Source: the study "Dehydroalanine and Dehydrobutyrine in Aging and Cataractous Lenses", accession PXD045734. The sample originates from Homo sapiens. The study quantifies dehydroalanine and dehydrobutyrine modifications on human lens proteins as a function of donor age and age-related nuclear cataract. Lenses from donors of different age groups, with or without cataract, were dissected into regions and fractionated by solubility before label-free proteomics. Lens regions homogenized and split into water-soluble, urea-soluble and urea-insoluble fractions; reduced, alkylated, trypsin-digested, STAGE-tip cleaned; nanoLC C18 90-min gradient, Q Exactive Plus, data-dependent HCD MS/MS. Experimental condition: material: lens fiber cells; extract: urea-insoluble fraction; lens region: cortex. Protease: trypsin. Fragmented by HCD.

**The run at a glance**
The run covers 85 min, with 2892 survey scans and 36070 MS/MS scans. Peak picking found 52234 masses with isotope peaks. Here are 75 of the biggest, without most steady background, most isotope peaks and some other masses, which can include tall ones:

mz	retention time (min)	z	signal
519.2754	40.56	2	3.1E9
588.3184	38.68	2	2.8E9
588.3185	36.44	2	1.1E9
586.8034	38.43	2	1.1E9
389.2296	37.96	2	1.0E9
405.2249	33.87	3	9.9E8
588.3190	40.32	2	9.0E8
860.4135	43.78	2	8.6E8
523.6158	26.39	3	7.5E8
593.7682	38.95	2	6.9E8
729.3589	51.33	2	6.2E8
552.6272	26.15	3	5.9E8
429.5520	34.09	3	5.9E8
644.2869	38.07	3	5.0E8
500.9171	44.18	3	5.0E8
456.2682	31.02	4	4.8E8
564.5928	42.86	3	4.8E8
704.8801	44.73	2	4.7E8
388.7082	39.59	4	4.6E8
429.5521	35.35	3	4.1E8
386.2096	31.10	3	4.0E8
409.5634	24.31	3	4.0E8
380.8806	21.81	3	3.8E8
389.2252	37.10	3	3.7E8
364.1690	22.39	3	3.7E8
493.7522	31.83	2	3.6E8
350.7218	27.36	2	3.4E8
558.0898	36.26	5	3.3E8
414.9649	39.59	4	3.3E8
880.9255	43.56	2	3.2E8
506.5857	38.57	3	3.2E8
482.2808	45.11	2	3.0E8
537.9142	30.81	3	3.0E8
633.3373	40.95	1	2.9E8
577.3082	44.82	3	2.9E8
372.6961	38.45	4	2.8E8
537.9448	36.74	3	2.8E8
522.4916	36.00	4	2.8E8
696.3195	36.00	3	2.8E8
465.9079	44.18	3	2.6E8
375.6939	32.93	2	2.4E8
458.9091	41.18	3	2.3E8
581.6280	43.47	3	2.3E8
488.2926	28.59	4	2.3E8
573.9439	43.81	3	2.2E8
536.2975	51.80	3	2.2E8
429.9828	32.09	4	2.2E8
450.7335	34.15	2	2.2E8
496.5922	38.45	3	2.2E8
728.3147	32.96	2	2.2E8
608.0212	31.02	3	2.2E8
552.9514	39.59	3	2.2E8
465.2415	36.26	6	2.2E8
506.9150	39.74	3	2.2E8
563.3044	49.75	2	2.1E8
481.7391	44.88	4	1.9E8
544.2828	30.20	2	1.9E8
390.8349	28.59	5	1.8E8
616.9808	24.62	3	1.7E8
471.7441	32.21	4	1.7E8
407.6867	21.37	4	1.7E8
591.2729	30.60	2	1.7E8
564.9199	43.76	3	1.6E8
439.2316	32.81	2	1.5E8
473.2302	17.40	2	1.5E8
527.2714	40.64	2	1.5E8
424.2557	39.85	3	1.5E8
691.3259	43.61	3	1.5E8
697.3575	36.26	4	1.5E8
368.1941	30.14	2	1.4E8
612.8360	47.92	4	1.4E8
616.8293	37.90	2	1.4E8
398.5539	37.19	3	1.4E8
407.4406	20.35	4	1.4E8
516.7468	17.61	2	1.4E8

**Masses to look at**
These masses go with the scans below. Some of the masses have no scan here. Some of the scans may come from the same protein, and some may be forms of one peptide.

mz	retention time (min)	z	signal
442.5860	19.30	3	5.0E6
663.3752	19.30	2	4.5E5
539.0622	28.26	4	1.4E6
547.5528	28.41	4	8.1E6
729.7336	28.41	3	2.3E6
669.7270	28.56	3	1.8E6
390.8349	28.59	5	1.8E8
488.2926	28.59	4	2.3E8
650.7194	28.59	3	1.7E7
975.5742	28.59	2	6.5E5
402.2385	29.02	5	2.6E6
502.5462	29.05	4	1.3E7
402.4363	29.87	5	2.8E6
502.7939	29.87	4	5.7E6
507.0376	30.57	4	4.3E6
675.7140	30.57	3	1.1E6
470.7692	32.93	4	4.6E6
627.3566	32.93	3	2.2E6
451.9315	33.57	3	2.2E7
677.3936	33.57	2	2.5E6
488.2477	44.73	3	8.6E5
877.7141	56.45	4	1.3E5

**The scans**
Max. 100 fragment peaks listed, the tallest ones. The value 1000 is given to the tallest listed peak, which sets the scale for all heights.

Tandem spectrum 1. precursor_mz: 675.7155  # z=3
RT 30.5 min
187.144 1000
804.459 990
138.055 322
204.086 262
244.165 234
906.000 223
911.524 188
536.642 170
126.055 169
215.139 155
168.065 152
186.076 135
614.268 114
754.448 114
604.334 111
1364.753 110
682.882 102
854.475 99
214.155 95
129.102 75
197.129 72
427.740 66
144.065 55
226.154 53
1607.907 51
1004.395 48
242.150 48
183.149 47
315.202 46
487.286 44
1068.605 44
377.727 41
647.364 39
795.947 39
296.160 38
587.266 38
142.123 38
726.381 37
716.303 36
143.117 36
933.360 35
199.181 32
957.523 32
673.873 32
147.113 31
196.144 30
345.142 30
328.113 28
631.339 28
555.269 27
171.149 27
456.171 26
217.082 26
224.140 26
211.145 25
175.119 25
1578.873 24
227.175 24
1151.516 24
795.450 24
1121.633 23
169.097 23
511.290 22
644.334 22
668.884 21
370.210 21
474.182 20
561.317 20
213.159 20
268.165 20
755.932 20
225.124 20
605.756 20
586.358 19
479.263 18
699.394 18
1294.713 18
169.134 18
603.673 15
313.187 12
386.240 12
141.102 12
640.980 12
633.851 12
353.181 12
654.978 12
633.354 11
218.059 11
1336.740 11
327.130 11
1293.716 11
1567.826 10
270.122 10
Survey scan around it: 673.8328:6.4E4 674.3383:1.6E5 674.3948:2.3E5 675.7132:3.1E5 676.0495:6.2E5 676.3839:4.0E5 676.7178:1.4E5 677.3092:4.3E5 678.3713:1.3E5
Potential peptides:
1. TIPITREEKPAVTAAPK with O-linked sugar of composition HexNAc1 (+203.079 Da); the site is not settled: 90%
Protein: Alpha-crystallin B chain (CRYAB, P02511)
Peak identities: 187.144 [a2] | 804.459 [y15(2+)] | 138.055 [ox HexNAc fragment] | 204.086 [ox HexNAc] | 244.165 [y2] | 911.524 [Y0(2+)] | 536.642 [y15(3+)] | 215.139 [b2] | 168.065 [ox HexNAc-2H2O] | 186.076 [ox HexNAc-H2O] | 754.448 [y8] | 129.102 [y1-H2O] | 197.129 [b2-H2O] | 144.065 [ox HexNAc fragment] | 226.154 [y2-H2O] | 1607.907 [y15] | 183.149 [internal-IP-CO] | 315.202 [y3] | 487.286 [y5] | 1068.605 [b9] | 377.727 [y8(2+)] | 795.947 [y15-NH3(2+)] | 726.381 [internal-PITREE] | 147.113 [y1] | 211.145 [internal-IP] | 1578.873 [b15] | 795.450 [y15-H2O(2+)] | 169.097 [internal-PA] | 511.290 [internal-PAVTAA] | 268.165 [internal-PAV] | 755.932 [y14(2+)] | 586.358 [y6] | 699.394 [y13(2+)] | 386.240 [y4] | 141.102 [internal-PA-CO]

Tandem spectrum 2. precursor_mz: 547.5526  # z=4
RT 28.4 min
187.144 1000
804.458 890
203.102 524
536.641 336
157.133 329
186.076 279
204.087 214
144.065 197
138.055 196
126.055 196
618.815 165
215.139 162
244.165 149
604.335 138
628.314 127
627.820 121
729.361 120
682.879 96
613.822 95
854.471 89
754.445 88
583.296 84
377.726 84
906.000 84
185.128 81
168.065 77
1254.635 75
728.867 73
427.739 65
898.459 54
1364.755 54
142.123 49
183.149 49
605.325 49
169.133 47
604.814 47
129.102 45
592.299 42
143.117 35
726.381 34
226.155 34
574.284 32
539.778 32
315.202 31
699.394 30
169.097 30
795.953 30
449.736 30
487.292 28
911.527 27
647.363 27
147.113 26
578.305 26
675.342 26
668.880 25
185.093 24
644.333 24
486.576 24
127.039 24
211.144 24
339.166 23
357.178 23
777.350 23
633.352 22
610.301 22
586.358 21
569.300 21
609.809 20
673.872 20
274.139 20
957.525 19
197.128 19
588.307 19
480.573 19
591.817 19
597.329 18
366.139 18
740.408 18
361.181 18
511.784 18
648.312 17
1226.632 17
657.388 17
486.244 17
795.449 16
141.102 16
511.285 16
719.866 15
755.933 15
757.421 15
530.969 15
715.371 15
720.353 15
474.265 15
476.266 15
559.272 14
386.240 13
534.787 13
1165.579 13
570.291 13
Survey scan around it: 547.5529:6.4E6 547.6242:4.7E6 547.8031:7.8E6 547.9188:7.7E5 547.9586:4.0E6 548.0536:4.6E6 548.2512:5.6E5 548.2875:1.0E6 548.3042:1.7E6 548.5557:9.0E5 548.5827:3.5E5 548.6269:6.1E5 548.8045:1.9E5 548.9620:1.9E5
Potential peptides:
1. TIPITREEKPAVTAAPK and O-linked sugar of composition HexNAc1Hex1 (+365.132 Da), position not fixed by the fragments: 90%
Protein: Alpha-crystallin B chain (CRYAB, P02511)
Peak identities: 187.144 [a2] | 804.458 [y15(2+)] | 536.641 [y15(3+)] | 186.076 [ox HexNAc-H2O] | 204.087 [ox HexNAc] | 144.065 [ox HexNAc fragment] | 138.055 [ox HexNAc fragment] | 215.139 [b2] | 244.165 [y2] | 754.445 [y8] | 377.726 [y8(2+)] | 168.065 [ox HexNAc-2H2O] | 183.149 [internal-IP-CO] | 129.102 [y1-H2O] | 726.381 [internal-PITREE] | 226.155 [y2-H2O] | 315.202 [y3] | 699.394 [y13(2+)] | 169.097 [internal-PA] | 795.953 [y15-NH3(2+)] | 487.292 [y5] | 911.527 [Y0(2+)] | 147.113 [y1] | 211.144 [internal-IP] | 586.358 [y6] | 197.128 [b2-H2O] | 366.139 [ox HexHexNAc] | 657.388 [y7] | 795.449 [y15-H2O(2+)] | 141.102 [internal-PA-CO] | 511.285 [internal-PAVTAA] | 755.933 [y14(2+)] | 386.240 [y4]

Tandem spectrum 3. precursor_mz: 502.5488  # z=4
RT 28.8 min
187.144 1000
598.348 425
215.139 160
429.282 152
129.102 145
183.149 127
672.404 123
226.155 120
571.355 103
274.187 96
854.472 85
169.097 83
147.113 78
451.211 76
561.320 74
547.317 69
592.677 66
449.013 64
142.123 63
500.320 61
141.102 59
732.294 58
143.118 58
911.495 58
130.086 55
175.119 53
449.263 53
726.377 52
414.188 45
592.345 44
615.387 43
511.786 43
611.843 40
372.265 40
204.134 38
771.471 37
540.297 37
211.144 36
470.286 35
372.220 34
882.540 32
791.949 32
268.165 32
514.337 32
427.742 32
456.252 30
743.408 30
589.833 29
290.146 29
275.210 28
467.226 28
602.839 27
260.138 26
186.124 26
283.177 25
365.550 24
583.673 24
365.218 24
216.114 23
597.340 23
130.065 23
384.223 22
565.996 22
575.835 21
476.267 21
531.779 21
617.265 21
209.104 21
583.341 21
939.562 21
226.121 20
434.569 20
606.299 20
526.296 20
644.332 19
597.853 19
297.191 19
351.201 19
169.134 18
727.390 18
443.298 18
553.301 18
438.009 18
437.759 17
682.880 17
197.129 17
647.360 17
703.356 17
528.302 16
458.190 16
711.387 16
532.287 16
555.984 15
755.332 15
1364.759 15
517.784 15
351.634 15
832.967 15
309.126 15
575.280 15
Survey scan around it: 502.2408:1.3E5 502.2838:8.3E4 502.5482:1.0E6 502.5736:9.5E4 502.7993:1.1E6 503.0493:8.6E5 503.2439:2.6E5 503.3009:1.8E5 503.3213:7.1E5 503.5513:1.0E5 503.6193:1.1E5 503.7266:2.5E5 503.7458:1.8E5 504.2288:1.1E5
Potential peptides: no peptide assigned

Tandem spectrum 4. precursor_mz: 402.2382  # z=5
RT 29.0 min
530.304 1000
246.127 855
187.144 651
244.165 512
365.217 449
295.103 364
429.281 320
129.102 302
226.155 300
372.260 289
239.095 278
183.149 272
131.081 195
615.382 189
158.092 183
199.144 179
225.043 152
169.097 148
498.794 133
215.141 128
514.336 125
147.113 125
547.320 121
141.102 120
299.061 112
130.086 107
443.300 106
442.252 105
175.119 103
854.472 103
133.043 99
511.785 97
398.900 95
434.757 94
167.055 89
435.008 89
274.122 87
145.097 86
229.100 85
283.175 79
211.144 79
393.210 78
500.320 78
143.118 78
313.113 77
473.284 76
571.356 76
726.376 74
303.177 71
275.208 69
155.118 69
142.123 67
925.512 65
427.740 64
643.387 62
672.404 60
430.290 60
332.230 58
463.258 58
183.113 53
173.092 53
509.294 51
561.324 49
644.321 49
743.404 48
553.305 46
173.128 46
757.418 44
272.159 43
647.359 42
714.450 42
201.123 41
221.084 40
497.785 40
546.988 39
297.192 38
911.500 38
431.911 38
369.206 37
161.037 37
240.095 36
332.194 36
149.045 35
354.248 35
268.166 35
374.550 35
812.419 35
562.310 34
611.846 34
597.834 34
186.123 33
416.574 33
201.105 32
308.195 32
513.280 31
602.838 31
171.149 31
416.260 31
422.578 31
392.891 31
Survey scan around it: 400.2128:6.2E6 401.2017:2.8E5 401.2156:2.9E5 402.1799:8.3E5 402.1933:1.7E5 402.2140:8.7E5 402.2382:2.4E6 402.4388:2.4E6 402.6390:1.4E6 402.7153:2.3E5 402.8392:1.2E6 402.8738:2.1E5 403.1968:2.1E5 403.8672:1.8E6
Potential peptides: unidentified

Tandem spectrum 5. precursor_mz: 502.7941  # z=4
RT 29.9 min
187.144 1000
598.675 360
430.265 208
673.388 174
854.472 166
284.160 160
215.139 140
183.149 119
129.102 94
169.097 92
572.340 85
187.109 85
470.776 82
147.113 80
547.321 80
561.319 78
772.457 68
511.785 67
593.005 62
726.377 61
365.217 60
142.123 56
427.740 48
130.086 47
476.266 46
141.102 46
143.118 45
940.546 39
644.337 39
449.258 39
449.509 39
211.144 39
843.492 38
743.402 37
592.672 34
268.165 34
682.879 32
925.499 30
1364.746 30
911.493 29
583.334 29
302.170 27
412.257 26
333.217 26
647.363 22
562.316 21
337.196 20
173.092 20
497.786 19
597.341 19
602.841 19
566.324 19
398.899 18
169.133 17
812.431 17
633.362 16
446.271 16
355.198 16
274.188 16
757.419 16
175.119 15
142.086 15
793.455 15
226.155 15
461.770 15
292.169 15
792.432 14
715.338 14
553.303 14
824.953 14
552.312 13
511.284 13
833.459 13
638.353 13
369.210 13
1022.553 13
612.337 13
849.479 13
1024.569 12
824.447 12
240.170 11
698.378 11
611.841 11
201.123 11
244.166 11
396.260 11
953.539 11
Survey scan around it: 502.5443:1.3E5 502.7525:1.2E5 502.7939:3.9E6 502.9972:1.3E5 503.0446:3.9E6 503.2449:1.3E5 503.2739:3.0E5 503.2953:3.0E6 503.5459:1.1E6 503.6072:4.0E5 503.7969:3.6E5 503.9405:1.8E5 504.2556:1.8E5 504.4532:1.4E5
Potential peptides:
1. TIPITREEKPAVTAAPK[Carboxymethyl]K: 75%
Protein: Alpha-crystallin B chain (CRYAB, P02511), if the peptide is right
Peak identities: 187.144 [a2] | 598.675 [y16(3+)] | 430.265 [y3] | 673.388 [y6] | 284.160 [internal-PK[Carboxymethyl]] | 215.139 [b2] | 183.149 [internal-IP-CO] | 129.102 [y1-H2O] | 169.097 [internal-PA] | 572.340 [y5] | 470.776 [y9(2+)] | 147.113 [y1] | 772.457 [y7] | 726.377 [internal-PITREE] | 130.086 [y1-NH3] | 141.102 [internal-PA-CO] | 940.546 [y9] | 449.258 [y16(4+)] | 449.509 [y16(4+) M+1] | 211.144 [internal-IP] | 843.492 [y8] | 268.165 [internal-PAV] | 583.334 [b10(2+)] | 412.257 [y3-H2O] | 333.217 [y2] | 337.196 [y6(2+)] | 173.092 [internal-TA] | 566.324 [y15(3+)] | 355.198 [internal-EKP] | 793.455 [b7-H2O] | 226.155 [internal-KP] | 461.770 [y9-H2O(2+)] | 511.284 [internal-PAVTAA] | 369.210 [internal-PAVT] | 201.123 [internal-VT] | 396.260 [internal-KPAV]

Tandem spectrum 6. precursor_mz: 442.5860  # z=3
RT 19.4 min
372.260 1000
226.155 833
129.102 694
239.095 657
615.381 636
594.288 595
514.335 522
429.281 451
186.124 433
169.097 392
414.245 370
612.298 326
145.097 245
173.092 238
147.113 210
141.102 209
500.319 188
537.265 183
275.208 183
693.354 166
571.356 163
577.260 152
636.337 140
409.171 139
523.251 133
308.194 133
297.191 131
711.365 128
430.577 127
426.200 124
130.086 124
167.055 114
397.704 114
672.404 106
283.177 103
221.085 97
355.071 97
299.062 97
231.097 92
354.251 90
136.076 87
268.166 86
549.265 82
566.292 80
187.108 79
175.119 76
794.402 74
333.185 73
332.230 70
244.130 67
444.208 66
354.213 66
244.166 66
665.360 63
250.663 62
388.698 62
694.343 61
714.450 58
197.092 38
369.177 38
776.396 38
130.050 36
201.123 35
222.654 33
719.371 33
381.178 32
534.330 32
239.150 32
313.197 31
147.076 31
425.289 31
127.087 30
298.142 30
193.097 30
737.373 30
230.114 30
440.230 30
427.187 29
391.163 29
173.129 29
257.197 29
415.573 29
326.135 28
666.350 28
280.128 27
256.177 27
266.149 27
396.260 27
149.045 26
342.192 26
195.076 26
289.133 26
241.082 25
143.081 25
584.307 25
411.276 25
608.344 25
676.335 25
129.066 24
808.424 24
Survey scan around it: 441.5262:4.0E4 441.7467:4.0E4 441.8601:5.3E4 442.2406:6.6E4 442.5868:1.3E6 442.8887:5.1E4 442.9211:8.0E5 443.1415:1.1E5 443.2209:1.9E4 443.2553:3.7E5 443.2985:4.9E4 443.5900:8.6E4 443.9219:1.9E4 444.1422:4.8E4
Potential peptides:
1. EEK[Carbamidomethyl]PAVTAAPKK: 85%
Protein: Alpha-crystallin B chain (CRYAB, P02511)
Peak identities: 372.260 [y3] | 129.102 [y1-H2O] | 615.381 [y6] | 594.288 [b5-H2O] | 514.335 [y5] | 612.298 [b5] | 147.113 [y1] | 275.208 [y2] | 693.354 [b6-H2O] | 523.251 [b4-H2O] | 308.194 [y6(2+)] | 297.191 [internal-APK] | 711.365 [b6] | 426.200 [b3-H2O] | 130.086 [y1-NH3] | 397.704 [b7-H2O(2+)] | 231.097 [a2] | 354.251 [y3-H2O] | 268.166 [internal-PAV] | 794.402 [b7-H2O] | 244.130 [internal-TAA] | 444.208 [b3] | 354.213 [internal-K[Carbamidomethyl]PA] | 694.343 [b6-NH3] | 714.450 [y7] | 534.330 [y10(2+)] | 425.289 [y4-H2O] | 298.142 [b5-NH3(2+)] | 257.197 [y2-H2O] | 241.082 [b2-H2O] | 584.307 [a5]

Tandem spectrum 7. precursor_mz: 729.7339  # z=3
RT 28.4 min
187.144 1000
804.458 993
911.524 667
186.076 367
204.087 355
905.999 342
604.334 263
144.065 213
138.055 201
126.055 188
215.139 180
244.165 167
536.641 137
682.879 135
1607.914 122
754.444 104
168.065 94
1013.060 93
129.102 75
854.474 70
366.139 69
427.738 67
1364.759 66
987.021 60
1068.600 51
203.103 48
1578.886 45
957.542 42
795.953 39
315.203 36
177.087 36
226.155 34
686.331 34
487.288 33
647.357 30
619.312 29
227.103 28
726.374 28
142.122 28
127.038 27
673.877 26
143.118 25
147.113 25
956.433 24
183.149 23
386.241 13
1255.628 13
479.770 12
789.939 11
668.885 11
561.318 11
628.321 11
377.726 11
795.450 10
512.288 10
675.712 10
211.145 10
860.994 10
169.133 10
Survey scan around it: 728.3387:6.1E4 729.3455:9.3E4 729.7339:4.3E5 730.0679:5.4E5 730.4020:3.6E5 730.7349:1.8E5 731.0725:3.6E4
Potential peptides:
1. TIPITREEKPAVTAAPK with O-linked sugar of composition HexNAc1Hex1 (+365.132 Da) (unlocalised): 90%
Protein: Alpha-crystallin B chain (CRYAB, P02511)
Peak identities: 187.144 [a2] | 804.458 [y15(2+)] | 911.524 [Y0(2+)] | 186.076 [ox HexNAc-H2O] | 204.087 [ox HexNAc] | 144.065 [ox HexNAc fragment] | 138.055 [ox HexNAc fragment] | 215.139 [b2] | 244.165 [y2] | 536.641 [y15(3+)] | 1607.914 [y15] | 754.444 [y8] | 168.065 [ox HexNAc-2H2O] | 1013.060 [Y1(2+)] | 129.102 [y1-H2O] | 366.139 [ox HexHexNAc] | 1068.600 [b9] | 1578.886 [b15] | 795.953 [y15-NH3(2+)] | 315.203 [y3] | 226.155 [y2-H2O] | 487.288 [y5] | 726.374 [internal-PITREE] | 147.113 [y1] | 183.149 [internal-IP-CO] | 386.241 [y4] | 789.939 [b15(2+)] | 377.726 [y8(2+)] | 795.450 [y15-H2O(2+)] | 675.712 [Y1(3+)] | 211.145 [internal-IP] | 860.994 [y16(2+)]

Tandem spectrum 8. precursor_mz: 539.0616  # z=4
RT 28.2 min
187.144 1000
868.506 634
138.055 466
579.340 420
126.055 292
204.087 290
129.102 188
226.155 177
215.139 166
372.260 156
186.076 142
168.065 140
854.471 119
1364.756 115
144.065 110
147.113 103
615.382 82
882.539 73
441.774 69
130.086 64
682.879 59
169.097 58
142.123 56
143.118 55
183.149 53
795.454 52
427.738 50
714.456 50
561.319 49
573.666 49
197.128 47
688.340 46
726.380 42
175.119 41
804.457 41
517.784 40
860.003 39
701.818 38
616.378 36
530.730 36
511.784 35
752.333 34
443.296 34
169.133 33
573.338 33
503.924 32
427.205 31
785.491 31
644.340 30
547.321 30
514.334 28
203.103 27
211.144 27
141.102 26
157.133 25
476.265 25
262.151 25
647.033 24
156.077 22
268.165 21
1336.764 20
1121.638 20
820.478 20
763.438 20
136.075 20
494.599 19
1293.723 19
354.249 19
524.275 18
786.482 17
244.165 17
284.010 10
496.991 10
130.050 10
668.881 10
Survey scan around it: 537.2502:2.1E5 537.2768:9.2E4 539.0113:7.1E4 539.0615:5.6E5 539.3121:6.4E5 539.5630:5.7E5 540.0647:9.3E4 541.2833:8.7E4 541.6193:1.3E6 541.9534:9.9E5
Potential peptides: none found

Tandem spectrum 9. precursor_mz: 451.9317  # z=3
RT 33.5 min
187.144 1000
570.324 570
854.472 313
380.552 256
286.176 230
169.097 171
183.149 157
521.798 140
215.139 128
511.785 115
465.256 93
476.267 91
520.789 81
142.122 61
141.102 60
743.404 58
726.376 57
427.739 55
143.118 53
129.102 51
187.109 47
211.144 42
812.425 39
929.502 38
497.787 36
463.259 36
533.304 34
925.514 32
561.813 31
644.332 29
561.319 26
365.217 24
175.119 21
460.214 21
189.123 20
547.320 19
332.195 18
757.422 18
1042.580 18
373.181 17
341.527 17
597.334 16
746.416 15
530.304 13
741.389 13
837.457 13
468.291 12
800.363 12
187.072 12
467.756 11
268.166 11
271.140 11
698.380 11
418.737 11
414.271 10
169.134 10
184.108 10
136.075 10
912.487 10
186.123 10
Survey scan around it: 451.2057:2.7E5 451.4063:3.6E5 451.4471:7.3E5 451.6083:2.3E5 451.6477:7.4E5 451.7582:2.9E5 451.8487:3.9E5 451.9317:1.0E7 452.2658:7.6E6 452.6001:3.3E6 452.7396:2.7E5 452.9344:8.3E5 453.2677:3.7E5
Potential peptides:
1. TIPITREEKPAV: 99%
Protein: Alpha-crystallin B chain (CRYAB, P02511)
Peak identities: 187.144 [a2] | 570.324 [y10(2+)] | 380.552 [y10(3+)] | 286.176 [y3] | 169.097 [internal-PA] | 183.149 [internal-IP-CO] | 521.798 [y9(2+)] | 215.139 [b2] | 465.256 [y8(2+)] | 141.102 [internal-PA-CO] | 726.376 [internal-PITREE] | 211.144 [internal-IP] | 929.502 [y8] | 561.813 [y10-NH3(2+)] | 561.319 [y10-H2O(2+)] | 189.123 [y2] | 1042.580 [y9] | 597.334 [internal-PITRE] | 468.291 [internal-PITR] | 268.166 [y3-H2O] | 414.271 [y4]

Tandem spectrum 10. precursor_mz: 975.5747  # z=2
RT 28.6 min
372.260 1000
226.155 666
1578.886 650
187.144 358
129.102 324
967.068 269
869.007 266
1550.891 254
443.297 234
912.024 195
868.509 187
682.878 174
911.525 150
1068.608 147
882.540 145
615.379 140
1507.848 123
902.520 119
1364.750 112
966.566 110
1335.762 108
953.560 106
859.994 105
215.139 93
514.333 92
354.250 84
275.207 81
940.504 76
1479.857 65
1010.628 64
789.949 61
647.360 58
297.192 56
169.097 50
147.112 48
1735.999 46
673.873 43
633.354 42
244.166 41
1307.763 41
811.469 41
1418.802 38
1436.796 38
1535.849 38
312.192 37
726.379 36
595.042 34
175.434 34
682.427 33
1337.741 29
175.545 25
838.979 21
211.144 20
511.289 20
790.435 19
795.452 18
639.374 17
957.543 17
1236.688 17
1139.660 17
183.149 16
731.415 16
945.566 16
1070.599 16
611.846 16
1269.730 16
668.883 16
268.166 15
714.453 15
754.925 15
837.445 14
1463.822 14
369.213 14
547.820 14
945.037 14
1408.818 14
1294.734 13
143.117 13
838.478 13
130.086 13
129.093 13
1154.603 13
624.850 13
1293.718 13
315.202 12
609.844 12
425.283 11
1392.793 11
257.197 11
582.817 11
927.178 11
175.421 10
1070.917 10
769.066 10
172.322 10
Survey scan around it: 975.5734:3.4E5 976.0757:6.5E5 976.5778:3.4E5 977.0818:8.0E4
Compared with scan 9, this peptide measures about 596.36 Da heavier. Recurring here: that scan's b2. Moved by the same mass, divided by the ion's charge: scan 9's y3 to 882.540 (y9 here), y4 to 1010.628 (y10 here), y10(2+) to 868.509 (y16(2+) here).
Potential peptides:
1. TIPITREEKPAVTAAPKK: 99%
Protein: Alpha-crystallin B chain (CRYAB, P02511)
Peak identities: 372.260 [y3] | 226.155 [internal-KP] | 1578.886 [b15] | 187.144 [a2] | 129.102 [y1-H2O] | 967.068 [precursor-NH3(2+)] | 869.007 [y16(2+) M+1] | 1550.891 [a15] | 443.297 [y4] | 868.509 [y16(2+)] | 1068.608 [b9] | 882.540 [y9] | 615.379 [y6] | 1507.848 [b14] | 902.520 [b17(2+)] | 966.566 [precursor-H2O(2+)] | 1335.762 [b12] | 859.994 [y16-NH3(2+)] | 215.139 [b2] | 514.333 [y5] | 354.250 [y3-H2O] | 275.207 [y2] | 940.504 [b8] | 1479.857 [a14] | 1010.628 [y10] | 789.949 [b15(2+)] | 297.192 [internal-KPA] | 169.097 [internal-PA] | 147.112 [y1] | 1735.999 [y16] | 1307.763 [a12] | 811.469 [b7] | 1418.802 [b13-H2O] | 1436.796 [b13] | 312.192 [b3] | 726.379 [internal-PITREE] | 682.427 [b6] | 838.979 [b16(2+) M+1] | 211.144 [internal-IP] | 511.289 [internal-PAVTAA] | 1236.688 [b11] | 1139.660 [y11] | 183.149 [internal-IP-CO] | 268.166 [internal-PAV] | 714.453 [y7] | 754.925 [y14-NH3(2+)] | 369.213 [internal-PAVT] | 1408.818 [a13] | 838.478 [b16(2+)] | 130.086 [y1-NH3] | 609.844 [b11-H2O(2+)] | 425.283 [b4] | 257.197 [y2-H2O]

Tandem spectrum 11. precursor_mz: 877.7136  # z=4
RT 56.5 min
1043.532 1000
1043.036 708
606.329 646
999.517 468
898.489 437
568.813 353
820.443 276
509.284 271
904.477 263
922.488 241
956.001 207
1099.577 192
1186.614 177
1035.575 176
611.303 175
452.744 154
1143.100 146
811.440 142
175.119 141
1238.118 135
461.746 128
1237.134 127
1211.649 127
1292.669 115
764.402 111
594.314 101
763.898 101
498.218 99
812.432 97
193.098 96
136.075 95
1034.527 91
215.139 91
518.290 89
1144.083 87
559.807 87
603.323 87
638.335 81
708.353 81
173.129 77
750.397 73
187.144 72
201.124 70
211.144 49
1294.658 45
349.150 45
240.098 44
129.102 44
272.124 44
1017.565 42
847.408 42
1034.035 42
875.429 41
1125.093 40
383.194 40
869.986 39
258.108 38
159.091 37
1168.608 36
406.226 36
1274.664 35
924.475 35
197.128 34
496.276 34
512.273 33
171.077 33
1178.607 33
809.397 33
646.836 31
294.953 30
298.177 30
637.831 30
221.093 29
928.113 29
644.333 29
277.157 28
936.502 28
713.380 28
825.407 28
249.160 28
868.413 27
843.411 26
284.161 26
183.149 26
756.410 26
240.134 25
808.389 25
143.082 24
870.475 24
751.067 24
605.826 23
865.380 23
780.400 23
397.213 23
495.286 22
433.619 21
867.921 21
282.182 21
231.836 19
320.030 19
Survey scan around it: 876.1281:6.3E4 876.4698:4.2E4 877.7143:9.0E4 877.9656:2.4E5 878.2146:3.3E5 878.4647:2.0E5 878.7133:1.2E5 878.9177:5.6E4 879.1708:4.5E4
Potential peptides:
1. IPADVDPLTITSSLSSDGVLTVN[Deamidated]GPRKQ[Deamidated]VSGPER: 90%
2. PIADVDPLTITSSLSSDGVLTVN[Deamidated]GPRKQ[Deamidated]VSGPER: 5%
Two adjacent residues could be the other way round.
Protein: Alpha-crystallin B chain (CRYAB, P02511)
Peak identities (first sequence): 1043.532 [y20(2+) M+1] | 1043.036 [y20(2+)] | 606.329 [y11(2+)] | 999.517 [y19(2+)] | 898.489 [y17(2+)] | 568.813 [y10-H2O(2+)] | 820.443 [y15(2+)] | 904.477 [b9-H2O] | 922.488 [b9] | 956.001 [y18(2+)] | 1099.577 [y21(2+)] | 1186.614 [y23(2+)] | 1035.575 [b10] | 611.303 [b6] | 1143.100 [y22(2+)] | 811.440 [y15-H2O(2+)] | 175.119 [y1] | 1237.134 [y24(2+)] | 1211.649 [y11] | 1292.669 [b13-H2O] | 764.402 [y14(2+) M+1] | 763.898 [y14(2+)] | 498.218 [internal-PADVD] | 1034.527 [y20-NH3(2+)] | 215.139 [internal-LT] | 708.353 [b7] | 173.129 [internal-SL-CO] | 187.144 [internal-LT-CO] | 201.124 [internal-SL] | 211.144 [b2] | 272.124 [internal-DGV] | 1017.565 [b10-H2O] | 1034.035 [y20-H2O(2+)] | 383.194 [internal-PADV] | 869.986 [y16(2+)] | 197.128 [internal-LT-H2O] | 496.276 [b5] | 644.333 [y6] | 713.380 [y13(2+)] | 183.149 [a2] | 397.213 [b4] | 282.182 [b3]

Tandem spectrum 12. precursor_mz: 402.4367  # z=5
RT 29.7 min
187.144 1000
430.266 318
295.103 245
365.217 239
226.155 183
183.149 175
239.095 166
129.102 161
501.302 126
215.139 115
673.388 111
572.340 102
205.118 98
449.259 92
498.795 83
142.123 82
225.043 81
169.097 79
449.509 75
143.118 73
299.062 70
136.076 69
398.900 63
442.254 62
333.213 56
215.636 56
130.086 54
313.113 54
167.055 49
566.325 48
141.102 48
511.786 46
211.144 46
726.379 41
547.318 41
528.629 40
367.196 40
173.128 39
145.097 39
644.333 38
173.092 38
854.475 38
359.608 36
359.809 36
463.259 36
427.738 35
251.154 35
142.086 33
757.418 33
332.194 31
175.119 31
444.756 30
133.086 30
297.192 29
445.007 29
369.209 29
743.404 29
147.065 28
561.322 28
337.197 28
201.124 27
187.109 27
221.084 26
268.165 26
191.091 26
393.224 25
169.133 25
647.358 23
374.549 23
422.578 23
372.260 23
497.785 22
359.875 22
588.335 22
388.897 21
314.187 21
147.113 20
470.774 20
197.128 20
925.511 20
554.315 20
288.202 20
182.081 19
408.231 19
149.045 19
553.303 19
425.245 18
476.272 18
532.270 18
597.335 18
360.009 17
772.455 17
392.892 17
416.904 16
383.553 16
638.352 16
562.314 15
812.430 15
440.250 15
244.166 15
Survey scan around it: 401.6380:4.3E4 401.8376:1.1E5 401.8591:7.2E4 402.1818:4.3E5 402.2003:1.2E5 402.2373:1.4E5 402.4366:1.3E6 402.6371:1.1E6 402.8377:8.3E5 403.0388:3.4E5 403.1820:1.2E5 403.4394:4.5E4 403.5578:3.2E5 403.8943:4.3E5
Against scan 10, the neutral mass is about 58.01 Da heavier. Shared peaks include scan 10's b2 and y1. Moved by the same mass: that scan's y2 to 333.213, y3 to 430.266, y4 to 501.302, y5 to 572.340, y6 to 673.388.
Potential peptides:
1. TIPITREEKPAVTAAPK[Carboxymethyl]K: 70%
Protein: Alpha-crystallin B chain (CRYAB, P02511), if the peptide is right
Peak identities: 187.144 [a2] | 430.266 [y3] | 129.102 [y1-H2O] | 501.302 [y4] | 215.139 [b2] | 673.388 [y6] | 572.340 [y5] | 333.213 [y2] | 215.636 [y3(2+)] | 130.086 [y1-NH3] | 566.325 [y15(3+)] | 726.379 [internal-PITREE] | 528.629 [y14(3+)] | 359.608 [y16(5+)] | 359.809 [y16(5+) M+1] | 251.154 [y4(2+)] | 297.192 [internal-KPA] | 337.197 [y6(2+)] | 268.165 [internal-PAV] | 314.187 [y9(3+)] | 147.113 [y1] | 470.774 [y9(2+)] | 197.128 [b2-H2O] | 597.335 [internal-PITRE] | 360.009 [y16(5+) M+2] | 772.455 [y7] | 440.250 [internal-PAVTA]

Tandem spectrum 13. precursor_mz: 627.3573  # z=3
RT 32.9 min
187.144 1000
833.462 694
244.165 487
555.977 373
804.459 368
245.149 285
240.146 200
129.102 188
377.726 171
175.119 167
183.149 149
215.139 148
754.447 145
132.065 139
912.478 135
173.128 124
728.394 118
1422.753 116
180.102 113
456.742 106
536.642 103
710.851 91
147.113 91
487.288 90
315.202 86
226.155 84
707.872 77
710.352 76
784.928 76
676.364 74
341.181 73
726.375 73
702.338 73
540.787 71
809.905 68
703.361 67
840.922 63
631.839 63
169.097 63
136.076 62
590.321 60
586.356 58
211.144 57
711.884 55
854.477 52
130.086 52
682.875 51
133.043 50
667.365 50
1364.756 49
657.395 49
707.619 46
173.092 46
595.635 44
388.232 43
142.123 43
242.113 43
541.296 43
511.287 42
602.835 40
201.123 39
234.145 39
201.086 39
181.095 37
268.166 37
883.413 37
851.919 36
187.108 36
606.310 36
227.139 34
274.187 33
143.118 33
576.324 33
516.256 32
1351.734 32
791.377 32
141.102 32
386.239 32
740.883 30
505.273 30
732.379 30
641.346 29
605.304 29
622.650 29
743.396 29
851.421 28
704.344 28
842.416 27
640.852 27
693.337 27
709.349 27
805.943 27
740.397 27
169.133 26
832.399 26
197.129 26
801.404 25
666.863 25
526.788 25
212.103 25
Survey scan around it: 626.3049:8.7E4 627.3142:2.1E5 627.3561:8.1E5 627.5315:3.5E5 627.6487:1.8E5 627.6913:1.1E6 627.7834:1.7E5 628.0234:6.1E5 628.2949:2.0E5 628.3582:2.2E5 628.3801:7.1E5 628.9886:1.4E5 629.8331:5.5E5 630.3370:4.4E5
Against scan 10, the neutral mass is about 70.08 Da lighter. Recurring here: scan 10's b2 and y1. Moved by the same mass, divided by the ion's charge: scan 10's y16(2+) to 833.462 (y15(2+) here).
Potential peptides:
1. TIPITREEK[Carboxymethyl]PAVTAAPK: 70%
Protein: Alpha-crystallin B chain (CRYAB, P02511), if the peptide is right
Peak identities: 187.144 [a2] | 833.462 [y15(2+)] | 244.165 [y2] | 555.977 [y15(3+)] | 129.102 [y1-H2O] | 377.726 [y8(2+)] | 215.139 [b2] | 754.447 [y8] | 728.394 [y13(2+)] | 147.113 [y1] | 487.288 [y5] | 315.202 [y3] | 226.155 [y2-H2O] | 784.928 [y14(2+)] | 341.181 [internal-TAAP] | 726.375 [internal-PITREE] | 586.356 [y6] | 130.086 [y1-NH3] | 657.395 [y7] | 511.287 [internal-PAVTAA] | 268.166 [internal-PAV] | 227.139 [y2-NH3] | 386.239 [y4] | 197.129 [b2-H2O] | 526.788 [y10-NH3(2+)]

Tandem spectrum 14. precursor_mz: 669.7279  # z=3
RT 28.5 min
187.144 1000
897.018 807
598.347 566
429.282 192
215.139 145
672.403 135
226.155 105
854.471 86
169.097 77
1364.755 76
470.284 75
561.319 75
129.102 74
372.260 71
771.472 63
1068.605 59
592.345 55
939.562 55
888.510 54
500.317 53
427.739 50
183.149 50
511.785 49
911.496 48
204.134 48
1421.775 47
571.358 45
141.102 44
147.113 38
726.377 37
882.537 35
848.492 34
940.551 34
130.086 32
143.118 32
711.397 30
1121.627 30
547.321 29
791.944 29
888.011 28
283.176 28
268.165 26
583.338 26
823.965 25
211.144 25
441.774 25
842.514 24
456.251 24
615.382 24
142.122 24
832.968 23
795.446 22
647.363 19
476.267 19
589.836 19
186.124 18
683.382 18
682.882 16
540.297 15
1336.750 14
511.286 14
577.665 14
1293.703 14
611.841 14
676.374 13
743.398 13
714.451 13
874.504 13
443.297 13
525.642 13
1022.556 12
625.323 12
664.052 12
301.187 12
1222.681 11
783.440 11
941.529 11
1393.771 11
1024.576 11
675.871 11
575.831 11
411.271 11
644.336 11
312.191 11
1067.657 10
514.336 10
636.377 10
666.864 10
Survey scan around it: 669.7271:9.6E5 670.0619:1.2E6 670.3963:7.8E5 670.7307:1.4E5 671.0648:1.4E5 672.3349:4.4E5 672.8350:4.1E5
Against scan 10, the neutral mass is about 57.03 Da heavier. The peaks in common include scan 10's b2, b3, b9 and y1. Moved by the same mass: scan 10's y3 to 429.282, y4 to 500.317, y5 to 571.358, y6 to 672.403, y7 to 771.472.
Potential peptides:
1. TIPITREEKPAVTAAPK[Carbamidomethyl]K: 70%
Protein: Alpha-crystallin B chain (CRYAB, P02511), if the peptide is right
Peak identities: 187.144 [a2] | 897.018 [y16(2+)] | 598.347 [y16(3+)] | 429.282 [y3] | 215.139 [b2] | 672.403 [y6] | 226.155 [internal-KP] | 169.097 [internal-PA] | 470.284 [y9(2+)] | 129.102 [y1-H2O] | 771.472 [y7] | 1068.605 [b9] | 939.562 [y9] | 888.510 [y16-NH3(2+)] | 500.317 [y4] | 183.149 [internal-IP-CO] | 571.358 [y5] | 141.102 [internal-PA-CO] | 147.113 [y1] | 726.377 [internal-PITREE] | 848.492 [y15(2+)] | 130.086 [y1-NH3] | 791.944 [y14(2+)] | 888.011 [y16-H2O(2+)] | 283.176 [internal-PK[Carbamidomethyl]] | 268.165 [internal-PAV] | 583.338 [b10(2+)] | 211.144 [internal-IP] | 842.514 [y8] | 511.286 [internal-PAVTAA] | 664.052 [precursor-NH3(3+)] | 783.440 [y14-NH3(2+)] | 411.271 [y3-H2O] | 312.191 [b3] | 1067.657 [y10]

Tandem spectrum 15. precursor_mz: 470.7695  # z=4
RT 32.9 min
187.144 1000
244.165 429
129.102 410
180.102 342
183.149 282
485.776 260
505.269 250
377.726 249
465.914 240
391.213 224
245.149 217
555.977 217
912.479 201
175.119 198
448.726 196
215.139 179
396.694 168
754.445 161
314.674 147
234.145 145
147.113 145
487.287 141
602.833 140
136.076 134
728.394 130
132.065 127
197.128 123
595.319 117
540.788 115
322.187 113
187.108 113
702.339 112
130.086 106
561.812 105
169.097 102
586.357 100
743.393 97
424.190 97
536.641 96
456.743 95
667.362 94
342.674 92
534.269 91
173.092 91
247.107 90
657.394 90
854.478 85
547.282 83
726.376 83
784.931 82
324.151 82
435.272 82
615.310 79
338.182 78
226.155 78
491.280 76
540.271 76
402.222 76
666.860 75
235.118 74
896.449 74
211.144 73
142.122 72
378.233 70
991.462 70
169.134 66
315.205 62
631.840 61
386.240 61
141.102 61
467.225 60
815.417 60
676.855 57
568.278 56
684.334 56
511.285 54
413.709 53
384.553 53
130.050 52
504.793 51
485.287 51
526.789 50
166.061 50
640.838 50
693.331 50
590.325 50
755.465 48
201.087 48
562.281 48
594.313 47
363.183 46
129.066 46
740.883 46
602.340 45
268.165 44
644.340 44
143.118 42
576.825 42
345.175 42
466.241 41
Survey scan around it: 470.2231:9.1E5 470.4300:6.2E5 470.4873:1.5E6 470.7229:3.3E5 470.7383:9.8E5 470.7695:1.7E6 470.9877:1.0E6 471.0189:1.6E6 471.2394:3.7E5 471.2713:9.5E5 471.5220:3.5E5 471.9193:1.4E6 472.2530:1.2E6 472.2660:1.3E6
Against scan 9, this peptide measures about 526.28 Da heavier. The peaks in common include that scan's b2. Moved by the same mass, divided by the ion's charge: that scan's y8(2+) to 728.394 (y13(2+) here), y9(2+) to 784.931 (y14(2+) here), y10(3+) to 555.977 (y15(3+) here).
Potential peptides:
1. TIPITREEK[Carboxymethyl]PAVTAAPK: 70%
Protein: Alpha-crystallin B chain (CRYAB, P02511), if the peptide is right
Peak identities: 187.144 [a2] | 244.165 [y2] | 129.102 [y1-H2O] | 377.726 [y8(2+)] | 555.977 [y15(3+)] | 215.139 [b2] | 754.445 [y8] | 147.113 [y1] | 487.287 [y5] | 728.394 [y13(2+)] | 197.128 [b2-H2O] | 130.086 [y1-NH3] | 586.357 [y6] | 657.394 [y7] | 726.376 [internal-PITREE] | 784.931 [y14(2+)] | 226.155 [y2-H2O] | 315.205 [y3] | 386.240 [y4] | 511.285 [internal-PAVTAA] | 526.789 [y10-NH3(2+)] | 268.165 [internal-PAV]

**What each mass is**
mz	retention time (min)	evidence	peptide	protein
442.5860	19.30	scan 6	EEK[Carbamidomethyl]PAVTAAPKK	CRYAB
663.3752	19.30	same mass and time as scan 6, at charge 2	EEK[Carbamidomethyl]PAVTAAPKK	CRYAB
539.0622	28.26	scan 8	unlabelled	-
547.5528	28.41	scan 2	TIPITREEKPAVTAAPK + O-linked sugar of composition HexNAc1Hex1 (+365.132 Da) (site open)	CRYAB
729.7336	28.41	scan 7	TIPITREEKPAVTAAPK with O-linked sugar of composition HexNAc1Hex1 (+365.132 Da); the site is not settled	CRYAB
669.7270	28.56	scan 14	TIPITREEKPAVTAAPK[Carbamidomethyl]K (uncertain)	CRYAB, if the peptide is right
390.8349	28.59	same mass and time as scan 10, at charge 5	TIPITREEKPAVTAAPKK	CRYAB
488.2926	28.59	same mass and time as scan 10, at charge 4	TIPITREEKPAVTAAPKK	CRYAB
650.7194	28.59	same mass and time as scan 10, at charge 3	TIPITREEKPAVTAAPKK	CRYAB
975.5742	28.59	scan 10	TIPITREEKPAVTAAPKK	CRYAB
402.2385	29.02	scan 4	unlabelled	-
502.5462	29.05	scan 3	unlabelled	-
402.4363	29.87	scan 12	TIPITREEKPAVTAAPK[Carboxymethyl]K (uncertain)	CRYAB, if the peptide is right
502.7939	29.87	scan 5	TIPITREEKPAVTAAPK[Carboxymethyl]K (uncertain)	CRYAB, if the peptide is right
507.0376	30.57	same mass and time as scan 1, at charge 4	TIPITREEKPAVTAAPK, carrying O-linked sugar of composition HexNAc1 (+203.079 Da) at an undetermined site	CRYAB
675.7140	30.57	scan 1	TIPITREEKPAVTAAPK with O-linked sugar of composition HexNAc1 (+203.079 Da) (unlocalised)	CRYAB
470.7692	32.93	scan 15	TIPITREEK[Carboxymethyl]PAVTAAPK (uncertain)	CRYAB, if the peptide is right
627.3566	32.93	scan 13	TIPITREEK[Carboxymethyl]PAVTAAPK (uncertain)	CRYAB, if the peptide is right
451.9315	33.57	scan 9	TIPITREEKPAV	CRYAB
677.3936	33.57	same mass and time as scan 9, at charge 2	TIPITREEKPAV	CRYAB
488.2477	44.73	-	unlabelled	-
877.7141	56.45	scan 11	IPADVDPLTITSSLSSDGVLTVN[Deamidated]GPRKQ[Deamidated]VSGPER	CRYAB

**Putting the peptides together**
- Scans 1, 2, 6, 7, 9, 10 and 11: 5 peptides of Alpha-crystallin B chain (CRYAB, P02511). These scans cover residues 124-175 of its 175 residues. Scans 5, 12, 13, 14 and 15 may belong here too.